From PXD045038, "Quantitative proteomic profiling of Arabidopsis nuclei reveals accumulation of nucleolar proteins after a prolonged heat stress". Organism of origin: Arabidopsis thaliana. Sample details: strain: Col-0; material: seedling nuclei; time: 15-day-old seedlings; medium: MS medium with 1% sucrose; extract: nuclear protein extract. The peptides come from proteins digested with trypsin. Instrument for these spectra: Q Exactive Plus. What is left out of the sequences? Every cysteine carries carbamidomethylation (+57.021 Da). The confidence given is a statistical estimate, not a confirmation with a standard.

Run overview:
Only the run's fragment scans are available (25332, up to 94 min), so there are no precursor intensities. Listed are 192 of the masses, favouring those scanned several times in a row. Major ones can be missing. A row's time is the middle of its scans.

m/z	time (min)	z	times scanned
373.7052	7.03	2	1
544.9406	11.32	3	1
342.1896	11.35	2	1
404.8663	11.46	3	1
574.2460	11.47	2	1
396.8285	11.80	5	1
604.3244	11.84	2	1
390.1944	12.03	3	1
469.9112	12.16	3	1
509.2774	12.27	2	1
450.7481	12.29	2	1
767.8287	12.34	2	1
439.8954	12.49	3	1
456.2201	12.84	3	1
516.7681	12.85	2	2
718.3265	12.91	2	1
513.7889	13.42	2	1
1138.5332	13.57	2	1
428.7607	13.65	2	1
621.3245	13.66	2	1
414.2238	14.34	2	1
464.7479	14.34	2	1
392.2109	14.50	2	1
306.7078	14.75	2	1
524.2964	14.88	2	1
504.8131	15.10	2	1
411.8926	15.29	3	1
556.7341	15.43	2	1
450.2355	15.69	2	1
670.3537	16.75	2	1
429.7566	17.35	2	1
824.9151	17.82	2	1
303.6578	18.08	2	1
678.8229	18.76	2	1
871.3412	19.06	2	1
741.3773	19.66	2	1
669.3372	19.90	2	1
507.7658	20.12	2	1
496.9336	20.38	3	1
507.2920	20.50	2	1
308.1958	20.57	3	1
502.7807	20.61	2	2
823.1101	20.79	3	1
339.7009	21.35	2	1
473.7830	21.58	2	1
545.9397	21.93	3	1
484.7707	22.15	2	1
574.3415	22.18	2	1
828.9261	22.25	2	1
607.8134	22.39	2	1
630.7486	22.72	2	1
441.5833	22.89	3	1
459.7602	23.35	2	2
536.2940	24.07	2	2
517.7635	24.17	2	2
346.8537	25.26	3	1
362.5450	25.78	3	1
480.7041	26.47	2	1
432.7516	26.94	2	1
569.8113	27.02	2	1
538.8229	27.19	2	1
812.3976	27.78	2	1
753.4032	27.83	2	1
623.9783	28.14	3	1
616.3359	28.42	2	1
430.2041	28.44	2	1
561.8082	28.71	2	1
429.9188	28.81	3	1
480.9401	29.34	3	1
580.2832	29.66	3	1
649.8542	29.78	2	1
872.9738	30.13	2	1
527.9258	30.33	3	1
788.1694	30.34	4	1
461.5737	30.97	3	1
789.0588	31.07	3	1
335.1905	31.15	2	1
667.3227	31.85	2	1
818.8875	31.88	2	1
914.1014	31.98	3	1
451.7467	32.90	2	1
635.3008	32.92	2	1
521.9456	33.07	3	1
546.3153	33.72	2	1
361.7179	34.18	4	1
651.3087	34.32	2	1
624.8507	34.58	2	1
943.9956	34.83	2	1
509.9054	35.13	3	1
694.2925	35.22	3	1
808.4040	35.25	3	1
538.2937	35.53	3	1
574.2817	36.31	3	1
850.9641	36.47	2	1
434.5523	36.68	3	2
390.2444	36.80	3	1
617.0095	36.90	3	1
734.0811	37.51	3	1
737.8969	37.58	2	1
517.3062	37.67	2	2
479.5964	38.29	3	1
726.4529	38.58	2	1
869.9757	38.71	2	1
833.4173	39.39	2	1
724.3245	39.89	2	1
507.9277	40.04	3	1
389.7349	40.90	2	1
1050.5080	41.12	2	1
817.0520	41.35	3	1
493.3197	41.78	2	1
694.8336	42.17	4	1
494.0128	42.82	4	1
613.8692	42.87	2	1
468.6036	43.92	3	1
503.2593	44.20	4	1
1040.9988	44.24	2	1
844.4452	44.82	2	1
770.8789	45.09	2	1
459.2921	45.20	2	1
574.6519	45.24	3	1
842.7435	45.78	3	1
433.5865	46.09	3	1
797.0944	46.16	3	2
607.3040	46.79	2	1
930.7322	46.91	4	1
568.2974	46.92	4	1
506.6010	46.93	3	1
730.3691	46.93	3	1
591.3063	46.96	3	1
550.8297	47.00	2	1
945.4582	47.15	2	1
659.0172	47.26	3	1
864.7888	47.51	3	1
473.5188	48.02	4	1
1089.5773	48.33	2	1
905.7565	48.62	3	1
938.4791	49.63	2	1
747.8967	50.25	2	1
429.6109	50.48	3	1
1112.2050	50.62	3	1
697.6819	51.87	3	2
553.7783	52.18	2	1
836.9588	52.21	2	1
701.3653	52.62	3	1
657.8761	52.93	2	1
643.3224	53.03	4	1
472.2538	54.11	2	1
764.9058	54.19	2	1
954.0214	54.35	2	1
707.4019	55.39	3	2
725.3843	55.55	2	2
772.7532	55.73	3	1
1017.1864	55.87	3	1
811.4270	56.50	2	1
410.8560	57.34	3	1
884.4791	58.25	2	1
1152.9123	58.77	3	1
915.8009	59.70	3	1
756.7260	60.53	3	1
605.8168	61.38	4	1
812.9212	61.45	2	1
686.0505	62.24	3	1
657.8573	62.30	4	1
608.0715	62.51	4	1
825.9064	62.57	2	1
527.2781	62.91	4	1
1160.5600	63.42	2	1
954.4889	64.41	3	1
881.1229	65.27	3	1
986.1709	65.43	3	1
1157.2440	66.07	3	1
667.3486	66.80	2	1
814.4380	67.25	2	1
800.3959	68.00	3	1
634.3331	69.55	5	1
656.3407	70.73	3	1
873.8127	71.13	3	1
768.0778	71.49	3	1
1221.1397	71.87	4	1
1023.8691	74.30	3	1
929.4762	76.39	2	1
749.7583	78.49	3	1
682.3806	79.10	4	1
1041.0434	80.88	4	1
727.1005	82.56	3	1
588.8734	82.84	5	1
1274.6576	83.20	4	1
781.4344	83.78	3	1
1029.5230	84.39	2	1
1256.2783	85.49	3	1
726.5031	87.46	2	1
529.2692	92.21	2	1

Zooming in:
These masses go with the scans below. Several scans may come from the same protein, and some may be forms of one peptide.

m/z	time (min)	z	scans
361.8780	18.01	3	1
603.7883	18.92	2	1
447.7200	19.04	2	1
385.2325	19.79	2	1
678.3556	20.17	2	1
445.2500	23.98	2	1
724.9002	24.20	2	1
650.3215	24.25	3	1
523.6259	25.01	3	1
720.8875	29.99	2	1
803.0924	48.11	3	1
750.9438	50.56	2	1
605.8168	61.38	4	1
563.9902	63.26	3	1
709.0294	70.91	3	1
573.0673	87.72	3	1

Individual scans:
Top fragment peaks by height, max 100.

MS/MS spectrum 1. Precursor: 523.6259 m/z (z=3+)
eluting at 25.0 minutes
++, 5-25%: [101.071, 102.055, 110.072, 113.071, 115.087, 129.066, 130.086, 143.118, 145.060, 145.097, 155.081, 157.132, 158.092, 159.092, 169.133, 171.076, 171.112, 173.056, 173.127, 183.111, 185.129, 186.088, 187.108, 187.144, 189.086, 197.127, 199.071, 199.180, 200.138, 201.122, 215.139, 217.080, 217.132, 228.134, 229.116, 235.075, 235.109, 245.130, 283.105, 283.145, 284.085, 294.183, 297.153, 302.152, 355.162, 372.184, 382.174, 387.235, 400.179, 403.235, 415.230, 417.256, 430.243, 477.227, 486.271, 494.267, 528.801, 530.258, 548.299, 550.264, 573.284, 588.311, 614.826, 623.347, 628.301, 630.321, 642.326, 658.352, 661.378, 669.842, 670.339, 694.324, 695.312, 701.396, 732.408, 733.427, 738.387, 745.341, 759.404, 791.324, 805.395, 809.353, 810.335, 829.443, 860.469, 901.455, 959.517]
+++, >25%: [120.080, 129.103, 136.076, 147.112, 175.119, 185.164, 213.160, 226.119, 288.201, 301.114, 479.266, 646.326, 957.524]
Ranked matches:
1. IVQGDVPQALMNRK (99%)
Fragment matches: 185.164 -> a2, 129.103 -> y1-H2O, 957.524 -> y8, 479.266 -> y8++, 301.114 -> int(QGD), 213.160 -> b2, 147.112 -> y1, 101.071 -> Q immonium, 732.408 -> y6, 670.339 -> y12-NH3++, 130.086 -> y1-NH3, 548.299 -> y4, 661.378 -> y5, 400.179 -> int(VQGD), 860.469 -> y7, 417.256 -> y3, 669.842 -> y12-H2O++, 614.826 -> y11++, 297.153 -> int(PQA), 528.801 -> y9++

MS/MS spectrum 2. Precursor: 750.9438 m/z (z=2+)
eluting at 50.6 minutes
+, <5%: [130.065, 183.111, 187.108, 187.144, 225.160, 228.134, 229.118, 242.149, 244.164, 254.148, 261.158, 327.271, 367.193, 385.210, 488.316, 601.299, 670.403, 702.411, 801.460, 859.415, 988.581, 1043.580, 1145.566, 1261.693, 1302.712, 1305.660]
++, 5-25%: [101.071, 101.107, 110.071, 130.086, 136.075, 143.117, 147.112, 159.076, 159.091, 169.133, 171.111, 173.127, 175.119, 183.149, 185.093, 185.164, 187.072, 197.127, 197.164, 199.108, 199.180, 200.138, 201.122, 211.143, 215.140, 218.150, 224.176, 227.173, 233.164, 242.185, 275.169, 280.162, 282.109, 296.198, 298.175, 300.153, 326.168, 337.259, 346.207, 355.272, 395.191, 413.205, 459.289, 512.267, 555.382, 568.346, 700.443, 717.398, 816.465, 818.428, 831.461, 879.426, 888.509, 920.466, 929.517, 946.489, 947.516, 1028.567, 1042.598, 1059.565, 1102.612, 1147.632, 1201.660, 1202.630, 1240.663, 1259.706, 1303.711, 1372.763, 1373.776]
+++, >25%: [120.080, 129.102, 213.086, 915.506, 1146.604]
Ranked matches:
1. KLISLDMGALIAGAK (99%)
Fragment matches: 129.102 -> y1-H2O, 1146.604 -> y12, 1259.706 -> y13, 147.112 -> y1, 346.207 -> y4, 946.489 -> y10, 355.272 -> b3, 1059.565 -> y11, 242.185 -> b2, 201.122 -> y2-NH3, 275.169 -> y3, 831.461 -> y9, 130.086 -> y1-NH3, 337.259 -> b3-H2O, 700.443 -> y8, 459.289 -> y5, 555.382 -> b5, 224.176 -> b2-H2O, 1042.598 -> b10, 218.150 -> y2, 200.138 -> y2-H2O, 929.517 -> b9, 1373.776 -> y14 iso1, 101.107 -> a1, 1372.763 -> y14, 327.271 -> a3, 242.149 -> int(GAL), 225.160 -> b2-NH3, 801.460 -> b7, 670.403 -> b6

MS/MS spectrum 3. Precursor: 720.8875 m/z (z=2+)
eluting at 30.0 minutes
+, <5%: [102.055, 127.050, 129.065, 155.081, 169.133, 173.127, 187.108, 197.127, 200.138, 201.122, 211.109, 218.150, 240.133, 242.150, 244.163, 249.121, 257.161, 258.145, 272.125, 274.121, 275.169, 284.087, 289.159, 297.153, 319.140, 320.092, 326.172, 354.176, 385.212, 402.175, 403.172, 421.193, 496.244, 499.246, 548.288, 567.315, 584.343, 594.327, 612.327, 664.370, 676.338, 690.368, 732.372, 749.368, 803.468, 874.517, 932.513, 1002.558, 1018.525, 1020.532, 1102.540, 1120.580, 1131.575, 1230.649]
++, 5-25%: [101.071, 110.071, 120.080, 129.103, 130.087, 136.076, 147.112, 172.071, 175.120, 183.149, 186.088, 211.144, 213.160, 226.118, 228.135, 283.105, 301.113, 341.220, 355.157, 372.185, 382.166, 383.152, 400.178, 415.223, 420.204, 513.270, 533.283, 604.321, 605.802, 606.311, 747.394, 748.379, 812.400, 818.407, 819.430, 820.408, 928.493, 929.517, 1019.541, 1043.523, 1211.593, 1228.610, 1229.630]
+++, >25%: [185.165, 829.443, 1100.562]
Relative to scan 1, the neutral mass is about 128.10 Da lighter. Shared peaks include that scan's b2. Shifted by that mass: that scan's y3 to 289.159 (y2 here), y4 to 420.204 (y3 here), y5 to 533.283 (y4 here), y6 to 604.321 (y5 here), y7 to 732.372 (y6 here).
Ranked matches:
1. IVQGDVPQALMNR (99%)
Fragment matches: 829.443 -> y7, 185.165 -> a2, 1100.562 -> y10, 301.113 -> int(QGD), 101.071 -> Q immonium, 213.160 -> b2, 1228.610 -> y11, 928.493 -> y8, 175.120 -> y1, 605.802 -> y11-H2O++, 228.135 -> int(VQ), 819.430 -> b8-H2O, 513.270 -> b5, 420.204 -> y3, 604.321 -> y5, 415.223 -> y7++, 1043.523 -> y9, 226.118 -> int(PQ), 341.220 -> b3, 186.088 -> int(QG), 533.283 -> y4, 812.400 -> y7-NH3, 1211.593 -> y11-NH3, 820.408 -> b8-NH3, 197.127 -> int(VP), 289.159 -> y2, 732.372 -> y6, 169.133 -> int(VP-CO), 496.244 -> b5-NH3, 612.327 -> b6, 584.343 -> a6, 272.125 -> int(GDV), 200.138 -> int(VQ-CO), 403.172 -> y3-NH3, 594.327 -> b6-H2O

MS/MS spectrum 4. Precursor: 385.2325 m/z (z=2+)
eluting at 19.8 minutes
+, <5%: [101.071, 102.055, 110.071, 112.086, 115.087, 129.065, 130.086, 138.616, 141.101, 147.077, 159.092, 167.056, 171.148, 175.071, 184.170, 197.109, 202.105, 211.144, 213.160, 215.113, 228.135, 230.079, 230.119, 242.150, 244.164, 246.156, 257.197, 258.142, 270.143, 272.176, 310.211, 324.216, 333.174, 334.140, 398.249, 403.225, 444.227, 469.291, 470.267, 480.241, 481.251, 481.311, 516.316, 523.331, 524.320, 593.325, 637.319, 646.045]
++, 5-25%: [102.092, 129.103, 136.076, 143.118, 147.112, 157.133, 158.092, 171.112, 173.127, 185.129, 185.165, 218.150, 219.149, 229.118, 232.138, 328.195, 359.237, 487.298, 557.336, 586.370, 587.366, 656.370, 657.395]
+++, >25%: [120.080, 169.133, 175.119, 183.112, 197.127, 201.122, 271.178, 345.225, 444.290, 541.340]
Ranked matches:
1. LDPVIGR (95%)
Fragment matches: 541.340 -> y5, 345.225 -> y3, 169.133 -> int(PV-CO), 444.290 -> y4, 271.178 -> y5++, 201.122 -> a2, 175.119 -> y1, 197.127 -> int(PV), 229.118 -> b2, 232.138 -> y2, 158.092 -> y1-NH3, 656.370 -> y6, 143.118 -> int(IG-CO), 171.112 -> int(IG), 328.195 -> y3-NH3, 185.165 -> int(VI-CO), 524.320 -> y5-NH3, 215.113 -> y2-NH3, 310.211 -> int(PVI), 112.086 -> R-NH3 immonium, 213.160 -> int(VI)

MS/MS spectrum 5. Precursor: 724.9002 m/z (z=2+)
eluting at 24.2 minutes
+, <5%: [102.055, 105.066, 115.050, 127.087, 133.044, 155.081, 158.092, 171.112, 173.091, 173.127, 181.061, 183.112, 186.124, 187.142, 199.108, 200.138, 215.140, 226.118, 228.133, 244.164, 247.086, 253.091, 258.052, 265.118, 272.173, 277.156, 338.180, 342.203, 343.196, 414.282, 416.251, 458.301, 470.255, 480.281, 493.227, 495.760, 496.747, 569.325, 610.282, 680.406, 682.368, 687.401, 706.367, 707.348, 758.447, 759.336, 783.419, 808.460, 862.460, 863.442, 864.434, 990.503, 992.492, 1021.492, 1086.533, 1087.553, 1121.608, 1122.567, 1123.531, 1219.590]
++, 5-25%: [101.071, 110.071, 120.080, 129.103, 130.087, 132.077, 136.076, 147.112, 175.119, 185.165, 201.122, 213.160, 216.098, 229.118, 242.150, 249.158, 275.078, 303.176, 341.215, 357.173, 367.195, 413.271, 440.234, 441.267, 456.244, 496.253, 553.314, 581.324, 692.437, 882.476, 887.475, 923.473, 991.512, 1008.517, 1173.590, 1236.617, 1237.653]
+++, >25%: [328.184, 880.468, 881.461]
Ranked matches:
1. VLDIQPTEIHQR (99%)
Fragment matches: 880.468 -> y7, 328.184 -> b3, 185.165 -> a2, 201.122 -> int(LD-CO), 1008.517 -> y8, 213.160 -> b2, 229.118 -> int(LD), 175.119 -> y1, 413.271 -> a4, 1236.617 -> y10, 242.150 -> int(IQ), 991.512 -> y8-NH3, 357.173 -> int(DIQ), 440.234 -> y3, 110.071 -> H immonium, 101.071 -> Q immonium, 441.267 -> b4, 553.314 -> y4, 303.176 -> y2, 496.253 -> y8-NH3++, 863.442 -> y7-NH3, 495.760 -> y8-H2O++, 1121.608 -> y9, 171.112 -> int(PT-CO), 783.419 -> y6, 569.325 -> b5, 990.503 -> y8-H2O, 682.368 -> y5, 199.108 -> int(PT), 1219.590 -> y10-NH3, 226.118 -> int(QP), 158.092 -> y1-NH3, 862.460 -> y7-H2O, 342.203 -> int(LDI), 102.055 -> E immonium

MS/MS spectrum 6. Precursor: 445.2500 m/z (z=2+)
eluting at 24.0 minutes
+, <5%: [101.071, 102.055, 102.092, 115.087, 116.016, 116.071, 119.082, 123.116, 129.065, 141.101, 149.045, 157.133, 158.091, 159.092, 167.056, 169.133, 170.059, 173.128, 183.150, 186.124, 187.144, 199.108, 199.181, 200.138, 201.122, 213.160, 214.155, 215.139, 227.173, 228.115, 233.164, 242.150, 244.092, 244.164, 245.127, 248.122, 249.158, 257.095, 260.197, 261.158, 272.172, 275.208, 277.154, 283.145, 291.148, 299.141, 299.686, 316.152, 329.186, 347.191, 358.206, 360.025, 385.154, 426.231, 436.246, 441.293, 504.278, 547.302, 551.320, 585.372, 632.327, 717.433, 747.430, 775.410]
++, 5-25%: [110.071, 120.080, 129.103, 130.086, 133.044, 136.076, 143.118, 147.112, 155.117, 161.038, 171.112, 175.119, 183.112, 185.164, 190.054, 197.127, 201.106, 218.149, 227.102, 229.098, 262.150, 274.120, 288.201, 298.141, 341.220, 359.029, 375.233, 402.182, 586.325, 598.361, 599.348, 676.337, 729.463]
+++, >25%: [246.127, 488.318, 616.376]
Ranked matches:
1. CIQILSR (99%)
Fragment matches: 246.127 -> a2, 616.376 -> y5, 488.318 -> y4, 175.119 -> y1, 375.233 -> y3, 599.348 -> y5-NH3, 274.120 -> b2, 133.044 -> a1, 262.150 -> y2, 598.361 -> y5-H2O, 402.182 -> b3, 729.463 -> y6, 183.112 -> int(LS-H2O), 101.071 -> Q immonium, 242.150 -> int(IQ), 199.181 -> int(IL-CO), 201.122 -> int(LS), 245.127 -> y2-NH3, 173.128 -> int(LS-CO), 158.091 -> y1-NH3, 299.686 -> y5-H2O++, 214.155 -> int(IQ-CO), 358.206 -> y3-NH3, 436.246 -> parent-H2O++, 385.154 -> b3-NH3, 227.173 -> int(IL)

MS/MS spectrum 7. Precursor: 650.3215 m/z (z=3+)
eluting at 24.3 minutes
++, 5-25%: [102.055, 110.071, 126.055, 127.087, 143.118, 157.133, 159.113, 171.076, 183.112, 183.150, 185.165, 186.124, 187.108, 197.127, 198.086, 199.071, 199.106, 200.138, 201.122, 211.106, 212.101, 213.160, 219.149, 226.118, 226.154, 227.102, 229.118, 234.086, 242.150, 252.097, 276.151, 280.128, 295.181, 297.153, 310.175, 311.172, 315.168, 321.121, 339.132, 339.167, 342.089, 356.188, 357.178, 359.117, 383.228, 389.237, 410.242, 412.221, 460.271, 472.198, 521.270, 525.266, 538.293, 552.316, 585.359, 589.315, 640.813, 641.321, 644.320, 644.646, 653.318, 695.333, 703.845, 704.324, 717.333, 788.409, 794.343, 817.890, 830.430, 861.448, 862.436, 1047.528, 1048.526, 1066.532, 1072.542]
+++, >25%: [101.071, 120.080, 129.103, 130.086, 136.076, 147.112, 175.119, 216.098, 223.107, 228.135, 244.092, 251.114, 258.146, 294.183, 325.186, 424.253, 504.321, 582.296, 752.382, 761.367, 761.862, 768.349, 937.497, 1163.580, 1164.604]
Ranked matches:
1. QSVIDQDPEGKYEALEK (99%)
Fragment matches: 129.103 -> y1-H2O, 147.112 -> y1, 582.296 -> y10++, 768.349 -> b7-H2O, 136.076 -> Y immonium, 130.086 -> y1-NH3, 1163.580 -> y10, 101.071 -> a1, 752.382 -> y6, 761.862 -> y13++ iso1, 258.146 -> y2-H2O, 761.367 -> y13++, 216.098 -> b2, 937.497 -> y8, 198.086 -> b2-H2O, 357.178 -> int(IDQ), 297.153 -> b3-H2O, 525.266 -> b5-H2O, 410.242 -> b4-H2O, 817.890 -> y14++, 359.117 -> int(DQD), 276.151 -> y2, 315.168 -> b3, 695.333 -> y12-NH3++, 102.055 -> E immonium, 704.324 -> int(PEGKYE), 644.320 -> parent-H2O+++, 199.071 -> b2-NH3, 1066.532 -> y9, 1048.526 -> y9-H2O, 589.315 -> y5, 460.271 -> y4, 644.646 -> parent-NH3+++, 472.198 -> int(IDQD), 703.845 -> y12++, 653.318 -> b6-H2O, 389.237 -> y3

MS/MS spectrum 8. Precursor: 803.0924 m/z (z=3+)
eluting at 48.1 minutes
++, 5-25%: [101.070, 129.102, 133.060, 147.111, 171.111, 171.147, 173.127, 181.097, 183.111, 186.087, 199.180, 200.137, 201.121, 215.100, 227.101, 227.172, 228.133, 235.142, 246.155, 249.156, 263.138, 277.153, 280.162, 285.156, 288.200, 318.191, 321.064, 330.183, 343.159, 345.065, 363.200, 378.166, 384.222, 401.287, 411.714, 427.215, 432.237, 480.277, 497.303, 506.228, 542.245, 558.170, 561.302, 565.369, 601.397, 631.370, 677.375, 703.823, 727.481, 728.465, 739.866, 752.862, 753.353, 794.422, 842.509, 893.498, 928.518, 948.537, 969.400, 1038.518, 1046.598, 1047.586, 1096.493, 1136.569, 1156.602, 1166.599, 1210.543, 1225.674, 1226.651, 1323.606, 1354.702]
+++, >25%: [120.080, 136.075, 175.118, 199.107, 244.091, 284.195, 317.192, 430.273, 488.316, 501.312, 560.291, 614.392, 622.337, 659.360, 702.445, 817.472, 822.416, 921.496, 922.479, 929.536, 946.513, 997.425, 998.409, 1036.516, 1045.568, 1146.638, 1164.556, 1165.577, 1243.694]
Ranked matches:
1. RFQQVYVDQPTVEDTISILR (99%)
Fragment matches: 136.075 -> Y immonium, 659.360 -> b5, 1164.556 -> b9, 946.513 -> y8, 1243.694 -> y11, 822.416 -> b6, 1036.516 -> b8, 921.496 -> b7, 817.472 -> y7, 1045.568 -> y9, 175.118 -> y1, 488.316 -> y4, 702.445 -> y6, 199.107 -> int(PT), 622.337 -> y11++, 1146.638 -> y10, 244.091 -> int(DQ), 120.080 -> F immonium, 560.291 -> b4, 101.070 -> Q immonium, 181.097 -> int(PT-H2O), 601.397 -> y5, 171.111 -> int(PT-CO), 228.133 -> int(QV), 1225.674 -> y11-H2O, 215.100 -> int(VD), 893.498 -> a7, 288.200 -> y2, 330.183 -> b5++, 235.142 -> int(VY-CO), 263.138 -> int(VY), 343.159 -> int(VDQ), 173.127 -> int(TV-CO), 378.166 -> int(YVD), 201.121 -> int(TV), 1226.651 -> y11-NH3, 401.287 -> y3, 411.714 -> b6++, 928.518 -> y8-H2O, 199.180 -> int(IL-CO), 794.422 -> a6, 677.375 -> y12-H2O++, 427.215 -> int(PTVE), 432.237 -> b3, 1354.702 -> y12-NH3, 227.172 -> int(IL), 183.111 -> int(TV-H2O), 200.137 -> int(QV-CO), 542.245 -> int(PTVED)

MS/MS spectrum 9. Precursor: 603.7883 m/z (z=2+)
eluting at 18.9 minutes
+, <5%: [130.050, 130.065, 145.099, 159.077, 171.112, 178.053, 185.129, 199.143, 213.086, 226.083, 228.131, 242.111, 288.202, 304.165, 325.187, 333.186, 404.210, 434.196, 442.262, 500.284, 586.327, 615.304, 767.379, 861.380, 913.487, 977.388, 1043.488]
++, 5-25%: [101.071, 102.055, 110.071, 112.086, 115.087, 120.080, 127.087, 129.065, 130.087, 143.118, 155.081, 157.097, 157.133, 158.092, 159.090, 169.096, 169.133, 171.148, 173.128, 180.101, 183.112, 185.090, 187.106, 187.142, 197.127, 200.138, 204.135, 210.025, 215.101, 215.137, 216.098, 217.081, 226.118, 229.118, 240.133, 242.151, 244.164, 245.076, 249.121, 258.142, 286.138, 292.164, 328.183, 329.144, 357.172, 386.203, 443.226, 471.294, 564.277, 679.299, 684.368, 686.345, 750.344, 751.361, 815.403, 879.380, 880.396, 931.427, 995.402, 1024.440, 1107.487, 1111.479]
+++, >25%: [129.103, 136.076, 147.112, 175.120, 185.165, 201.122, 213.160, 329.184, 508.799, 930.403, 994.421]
Ranked matches:
1. VLDEADEM(ox)LR (99%)
Fragment matches: 185.165 -> a2, 994.421 -> y8, 175.120 -> y1, 213.160 -> b2, 750.344 -> y6, 879.380 -> y7, 679.299 -> y5, 686.345 -> y6-CH4SO, 102.055 -> E immonium, 564.277 -> y4, 328.183 -> b3, 158.092 -> y1-NH3, 112.086 -> R-NH3 immonium, 1107.487 -> y9, 288.202 -> y2, 615.304 -> y5-CH4SO, 977.388 -> y8-NH3, 861.380 -> y7-H2O, 1043.488 -> y9-CH4SO

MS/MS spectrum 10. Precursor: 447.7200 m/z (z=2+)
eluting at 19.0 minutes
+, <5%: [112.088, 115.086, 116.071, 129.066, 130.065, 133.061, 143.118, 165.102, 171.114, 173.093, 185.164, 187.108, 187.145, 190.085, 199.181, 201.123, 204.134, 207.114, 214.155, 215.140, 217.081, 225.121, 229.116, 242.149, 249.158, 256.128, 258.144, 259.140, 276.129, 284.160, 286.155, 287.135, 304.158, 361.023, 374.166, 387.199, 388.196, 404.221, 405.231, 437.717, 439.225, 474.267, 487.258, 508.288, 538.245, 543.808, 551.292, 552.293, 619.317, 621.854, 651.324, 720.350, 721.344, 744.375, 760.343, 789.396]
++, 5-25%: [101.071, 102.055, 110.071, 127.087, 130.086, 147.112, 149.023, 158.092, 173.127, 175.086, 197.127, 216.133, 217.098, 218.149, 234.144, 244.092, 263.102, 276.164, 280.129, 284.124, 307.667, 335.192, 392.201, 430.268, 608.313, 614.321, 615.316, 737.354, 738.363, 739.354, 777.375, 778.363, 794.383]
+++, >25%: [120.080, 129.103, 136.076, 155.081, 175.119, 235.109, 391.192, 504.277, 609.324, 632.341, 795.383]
Ranked matches:
1. DFQISER (98%)
Fragment matches: 235.109 -> a2, 504.277 -> y4, 120.080 -> F immonium, 632.341 -> y5, 175.119 -> y1, 391.192 -> y3, 615.316 -> y5-NH3, 101.071 -> Q immonium, 263.102 -> b2, 307.667 -> y5-H2O++, 158.092 -> y1-NH3, 614.321 -> y5-H2O, 102.055 -> E immonium, 487.258 -> y4-NH3, 304.158 -> y2, 374.166 -> y3-NH3, 112.088 -> R-NH3 immonium, 286.155 -> y2-H2O, 287.135 -> y2-NH3

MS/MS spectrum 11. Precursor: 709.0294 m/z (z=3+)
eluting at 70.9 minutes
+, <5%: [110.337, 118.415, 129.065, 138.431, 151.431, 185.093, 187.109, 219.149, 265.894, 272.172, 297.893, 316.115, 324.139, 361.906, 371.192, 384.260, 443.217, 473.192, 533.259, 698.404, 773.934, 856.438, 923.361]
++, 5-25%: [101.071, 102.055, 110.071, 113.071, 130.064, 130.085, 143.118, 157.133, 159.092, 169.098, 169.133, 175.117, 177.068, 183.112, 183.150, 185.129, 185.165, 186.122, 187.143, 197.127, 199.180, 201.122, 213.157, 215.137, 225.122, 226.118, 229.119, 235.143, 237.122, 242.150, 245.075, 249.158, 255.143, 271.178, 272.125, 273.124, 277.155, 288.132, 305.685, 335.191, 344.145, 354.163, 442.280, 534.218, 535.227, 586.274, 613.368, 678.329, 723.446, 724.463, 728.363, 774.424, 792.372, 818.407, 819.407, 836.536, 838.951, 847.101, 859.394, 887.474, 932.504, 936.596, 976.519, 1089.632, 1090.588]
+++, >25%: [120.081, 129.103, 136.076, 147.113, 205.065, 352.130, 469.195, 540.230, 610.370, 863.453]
Ranked matches:
1. M(ox)GFVEDVELILGKVEDSTK (90%)
Fragment matches: 120.081 -> F immonium, 205.065 -> b2, 352.130 -> b3, 863.453 -> y8, 129.103 -> y1-H2O, 147.113 -> y1, 976.519 -> y9, 1089.632 -> y10, 102.055 -> E immonium, 344.145 -> int(VED), 130.085 -> y1-NH3, 288.132 -> b3-CH4SO, 335.191 -> y3, 159.092 -> y3-H2O++, 678.329 -> y6, 177.068 -> a2, 887.474 -> y16++, 324.139 -> a3

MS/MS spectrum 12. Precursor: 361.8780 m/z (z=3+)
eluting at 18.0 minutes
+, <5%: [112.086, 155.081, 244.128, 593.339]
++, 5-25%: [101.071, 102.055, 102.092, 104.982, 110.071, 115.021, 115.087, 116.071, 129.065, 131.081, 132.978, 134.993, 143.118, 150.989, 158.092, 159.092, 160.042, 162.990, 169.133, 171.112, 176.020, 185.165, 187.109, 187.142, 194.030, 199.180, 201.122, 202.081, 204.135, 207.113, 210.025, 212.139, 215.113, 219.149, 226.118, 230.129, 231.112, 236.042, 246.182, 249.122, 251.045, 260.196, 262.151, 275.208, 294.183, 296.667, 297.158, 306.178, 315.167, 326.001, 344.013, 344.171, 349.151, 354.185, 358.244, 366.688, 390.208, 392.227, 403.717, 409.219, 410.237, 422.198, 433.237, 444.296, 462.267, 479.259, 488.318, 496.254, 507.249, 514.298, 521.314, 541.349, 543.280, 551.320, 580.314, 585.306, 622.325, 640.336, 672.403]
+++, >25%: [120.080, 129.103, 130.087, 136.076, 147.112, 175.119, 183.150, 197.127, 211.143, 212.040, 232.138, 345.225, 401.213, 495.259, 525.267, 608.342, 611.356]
Relative to scan 4, this peptide measures about 314.16 Da heavier. Recurring here: that scan's y1, y2, y3, y4 and y5. Moved by the same mass: scan 4's b2 to 543.280 (b5 here).
Ranked matches:
1. EGKLDPVIGR (99%)
Fragment matches: 345.225 -> y3, 175.119 -> y1, 525.267 -> b5-H2O, 232.138 -> y2, 158.092 -> y1-NH3, 410.237 -> b4-H2O, 622.325 -> b6-H2O, 102.055 -> a1, 541.349 -> y5, 444.296 -> y4, 215.113 -> y2-NH3, 297.158 -> b3-H2O, 315.167 -> b3, 543.280 -> b5, 640.336 -> b6, 112.086 -> R-NH3 immonium

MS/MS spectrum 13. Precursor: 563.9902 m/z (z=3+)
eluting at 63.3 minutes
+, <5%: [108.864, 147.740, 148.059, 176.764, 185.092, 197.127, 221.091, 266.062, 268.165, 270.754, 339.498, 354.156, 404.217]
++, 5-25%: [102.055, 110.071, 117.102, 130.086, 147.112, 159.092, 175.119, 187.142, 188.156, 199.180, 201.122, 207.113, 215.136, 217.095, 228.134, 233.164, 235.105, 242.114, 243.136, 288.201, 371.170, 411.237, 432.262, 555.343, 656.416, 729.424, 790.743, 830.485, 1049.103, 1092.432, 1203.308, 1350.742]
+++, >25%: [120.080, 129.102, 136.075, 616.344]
Ranked matches:
1. VQTLLFSATLPSWVK (99%)
Fragment matches: 120.080 -> F immonium, 616.344 -> y5, 129.102 -> y1-H2O, 147.112 -> y1, 371.170 -> int(PSW), 228.134 -> b2, 159.092 -> W immonium, 187.142 -> int(TL-CO), 215.136 -> int(TL), 207.113 -> int(FS-CO), 130.086 -> y1-NH3, 555.343 -> b5, 830.485 -> y7, 729.424 -> y6, 235.105 -> int(FS), 432.262 -> y3, 217.095 -> int(FS-H2O), 197.127 -> int(TL-H2O), 185.092 -> int(PS)

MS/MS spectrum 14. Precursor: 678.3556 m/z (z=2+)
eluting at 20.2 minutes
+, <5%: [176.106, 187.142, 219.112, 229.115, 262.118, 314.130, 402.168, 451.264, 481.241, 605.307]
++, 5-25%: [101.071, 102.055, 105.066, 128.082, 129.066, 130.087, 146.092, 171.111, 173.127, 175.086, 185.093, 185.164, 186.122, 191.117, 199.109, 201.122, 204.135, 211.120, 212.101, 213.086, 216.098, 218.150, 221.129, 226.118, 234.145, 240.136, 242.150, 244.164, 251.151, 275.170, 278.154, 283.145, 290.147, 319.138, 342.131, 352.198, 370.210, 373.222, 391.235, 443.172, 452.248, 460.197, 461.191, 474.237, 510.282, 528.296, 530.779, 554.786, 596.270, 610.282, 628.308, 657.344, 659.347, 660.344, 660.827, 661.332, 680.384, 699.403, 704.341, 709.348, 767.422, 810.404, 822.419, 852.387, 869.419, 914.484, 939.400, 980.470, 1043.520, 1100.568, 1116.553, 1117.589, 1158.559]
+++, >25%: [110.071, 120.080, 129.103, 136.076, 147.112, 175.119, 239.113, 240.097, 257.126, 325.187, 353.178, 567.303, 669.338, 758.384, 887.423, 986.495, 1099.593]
Ranked matches:
1. QQIVETEHLMK (99%)
Fragment matches: 129.103 -> y1-H2O, 240.097 -> b2-NH3, 353.178 -> b3-NH3, 887.423 -> y7, 147.112 -> y1, 986.495 -> y8, 669.338 -> parent-H2O++, 239.113 -> b2-H2O, 110.071 -> H immonium, 758.384 -> y6, 257.126 -> b2, 1099.593 -> y9, 130.087 -> y1-NH3, 278.154 -> y2, 474.237 -> b8-H2O++, 528.296 -> y4, 352.198 -> b3-H2O, 101.071 -> a1, 869.419 -> y7-H2O, 391.235 -> y3, 370.210 -> b3, 810.404 -> b7-H2O, 102.055 -> E immonium, 530.779 -> b9-H2O++, 452.248 -> b4-NH3, 657.344 -> y5, 605.307 -> b10++, 481.241 -> int(TEHL), 451.264 -> b4-H2O

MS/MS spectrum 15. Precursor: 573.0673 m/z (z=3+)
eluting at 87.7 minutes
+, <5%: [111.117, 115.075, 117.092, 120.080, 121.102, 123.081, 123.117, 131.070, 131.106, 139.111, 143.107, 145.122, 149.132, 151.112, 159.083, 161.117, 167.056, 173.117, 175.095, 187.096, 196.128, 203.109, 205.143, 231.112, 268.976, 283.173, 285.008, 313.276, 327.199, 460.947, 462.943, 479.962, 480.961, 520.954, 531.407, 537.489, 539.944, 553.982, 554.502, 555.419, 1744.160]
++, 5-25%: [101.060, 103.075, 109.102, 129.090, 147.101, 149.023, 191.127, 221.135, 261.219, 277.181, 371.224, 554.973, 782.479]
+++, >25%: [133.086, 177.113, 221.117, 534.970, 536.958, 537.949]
Ranked matches: not identified

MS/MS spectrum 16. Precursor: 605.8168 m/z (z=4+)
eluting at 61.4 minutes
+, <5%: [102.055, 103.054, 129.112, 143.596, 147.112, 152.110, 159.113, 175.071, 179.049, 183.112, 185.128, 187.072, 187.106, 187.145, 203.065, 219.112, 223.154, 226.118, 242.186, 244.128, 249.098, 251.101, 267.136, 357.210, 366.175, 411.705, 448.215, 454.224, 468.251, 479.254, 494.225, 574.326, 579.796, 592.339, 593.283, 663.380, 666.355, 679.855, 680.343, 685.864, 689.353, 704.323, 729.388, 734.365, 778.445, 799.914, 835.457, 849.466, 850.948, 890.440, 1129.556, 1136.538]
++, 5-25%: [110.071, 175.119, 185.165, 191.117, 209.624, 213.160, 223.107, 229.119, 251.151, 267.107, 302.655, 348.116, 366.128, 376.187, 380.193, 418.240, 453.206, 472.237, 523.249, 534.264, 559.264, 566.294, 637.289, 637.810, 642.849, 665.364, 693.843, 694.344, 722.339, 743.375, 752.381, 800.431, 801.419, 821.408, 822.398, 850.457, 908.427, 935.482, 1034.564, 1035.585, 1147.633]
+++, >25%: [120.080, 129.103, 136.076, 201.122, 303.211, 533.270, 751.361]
Ranked matches:
1. DLKDSYVSVEHLVLAFADDKR (99%)
Fragment matches: 120.080 -> F immonium, 303.211 -> y2, 201.122 -> a2, 533.270 -> y4, 136.076 -> Y immonium, 751.361 -> y6, 822.398 -> y7, 110.071 -> H immonium, 935.482 -> y8, 800.431 -> y14++, 175.119 -> y1, 722.339 -> b6, 418.240 -> y3, 1034.564 -> y9, 694.344 -> b12++ iso1, 693.843 -> b12++, 376.187 -> y6++, 743.375 -> b13++, 229.119 -> b2, 209.624 -> y3++, 302.655 -> y5++, 472.237 -> b4, 348.116 -> int(DSY-H2O), 191.117 -> int(AF-CO), 251.151 -> int(HL), 642.849 -> y11++, 185.165 -> int(LV-CO), 908.427 -> b8, 267.107 -> int(EH), 366.128 -> int(DSY), 559.264 -> b5, 821.408 -> b7, 1147.633 -> y10, 380.193 -> int(EHL), 453.206 -> int(SVEH), 213.160 -> int(LV), 223.107 -> int(SY-CO), 704.323 -> b6-H2O, 187.106 -> int(VS), 219.112 -> int(AF), 244.128 -> int(KD), 143.596 -> y2-NH3++, 152.110 -> y2++, 1136.538 -> b10, 242.186 -> int(LK), 159.113 -> int(VS-CO), 267.136 -> y4++, 835.457 -> b15++, 357.210 -> b3, 890.440 -> b8-H2O, 799.914 -> b14++, 102.055 -> E immonium, 734.365 -> b13-H2O++, 175.071 -> int(DS-CO), 454.224 -> b4-H2O, 251.101 -> int(SY), 223.154 -> int(HL-CO), 574.326 -> y10++, 129.112 -> R immonium, 187.072 -> int(AD), 185.128 -> int(LA), 249.098 -> int(EH-H2O), 203.065 -> int(DS), 366.175 -> int(VEH), 468.251 -> y8++, 411.705 -> y7++

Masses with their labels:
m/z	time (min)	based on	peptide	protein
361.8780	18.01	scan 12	EGKLDPVIGR	CLPB3
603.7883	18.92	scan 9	VLDEADEM(ox)LR	RH7
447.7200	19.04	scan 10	DFQISER	CLPB3
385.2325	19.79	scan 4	LDPVIGR	CLPB3 (or a close relative)
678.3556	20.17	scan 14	QQIVETEHLMK	CLPB3
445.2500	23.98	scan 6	CIQILSR	CLPB3
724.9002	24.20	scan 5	VLDIQPTEIHQR	CFBP1
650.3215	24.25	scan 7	QSVIDQDPEGKYEALEK	CLPB3
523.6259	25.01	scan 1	IVQGDVPQALMNRK	CLPB3
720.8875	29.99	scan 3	IVQGDVPQALMNR	CLPB3
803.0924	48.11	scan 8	RFQQVYVDQPTVEDTISILR	CLPB3
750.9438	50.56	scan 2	KLISLDMGALIAGAK	CLPB3
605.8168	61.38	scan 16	DLKDSYVSVEHLVLAFADDKR	CLPB3
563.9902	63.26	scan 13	VQTLLFSATLPSWVK	RH7
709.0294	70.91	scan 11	M(ox)GFVEDVELILGKVEDSTK	RH7
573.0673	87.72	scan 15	not assigned	-

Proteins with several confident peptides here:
- Scans 1, 2, 3, 4, 6, 7, 8, 10, 12, 14 and 16: 11 peptides of Chaperone protein ClpB3, chloroplastic (CLPB3, Q9LF37). These scans cover residues 102-112, 176-196, 204-210, 223-239, 250-259, 266-272, 299-326 and 408-427 of its 968 residues. 1 of the peptides could also come from a close relative.
- Scans 9, 11 and 13: 3 peptides of DEAD-box ATP-dependent RNA helicase 7 (RH7, Q39189). These scans cover residues 253-296 of its 671 residues.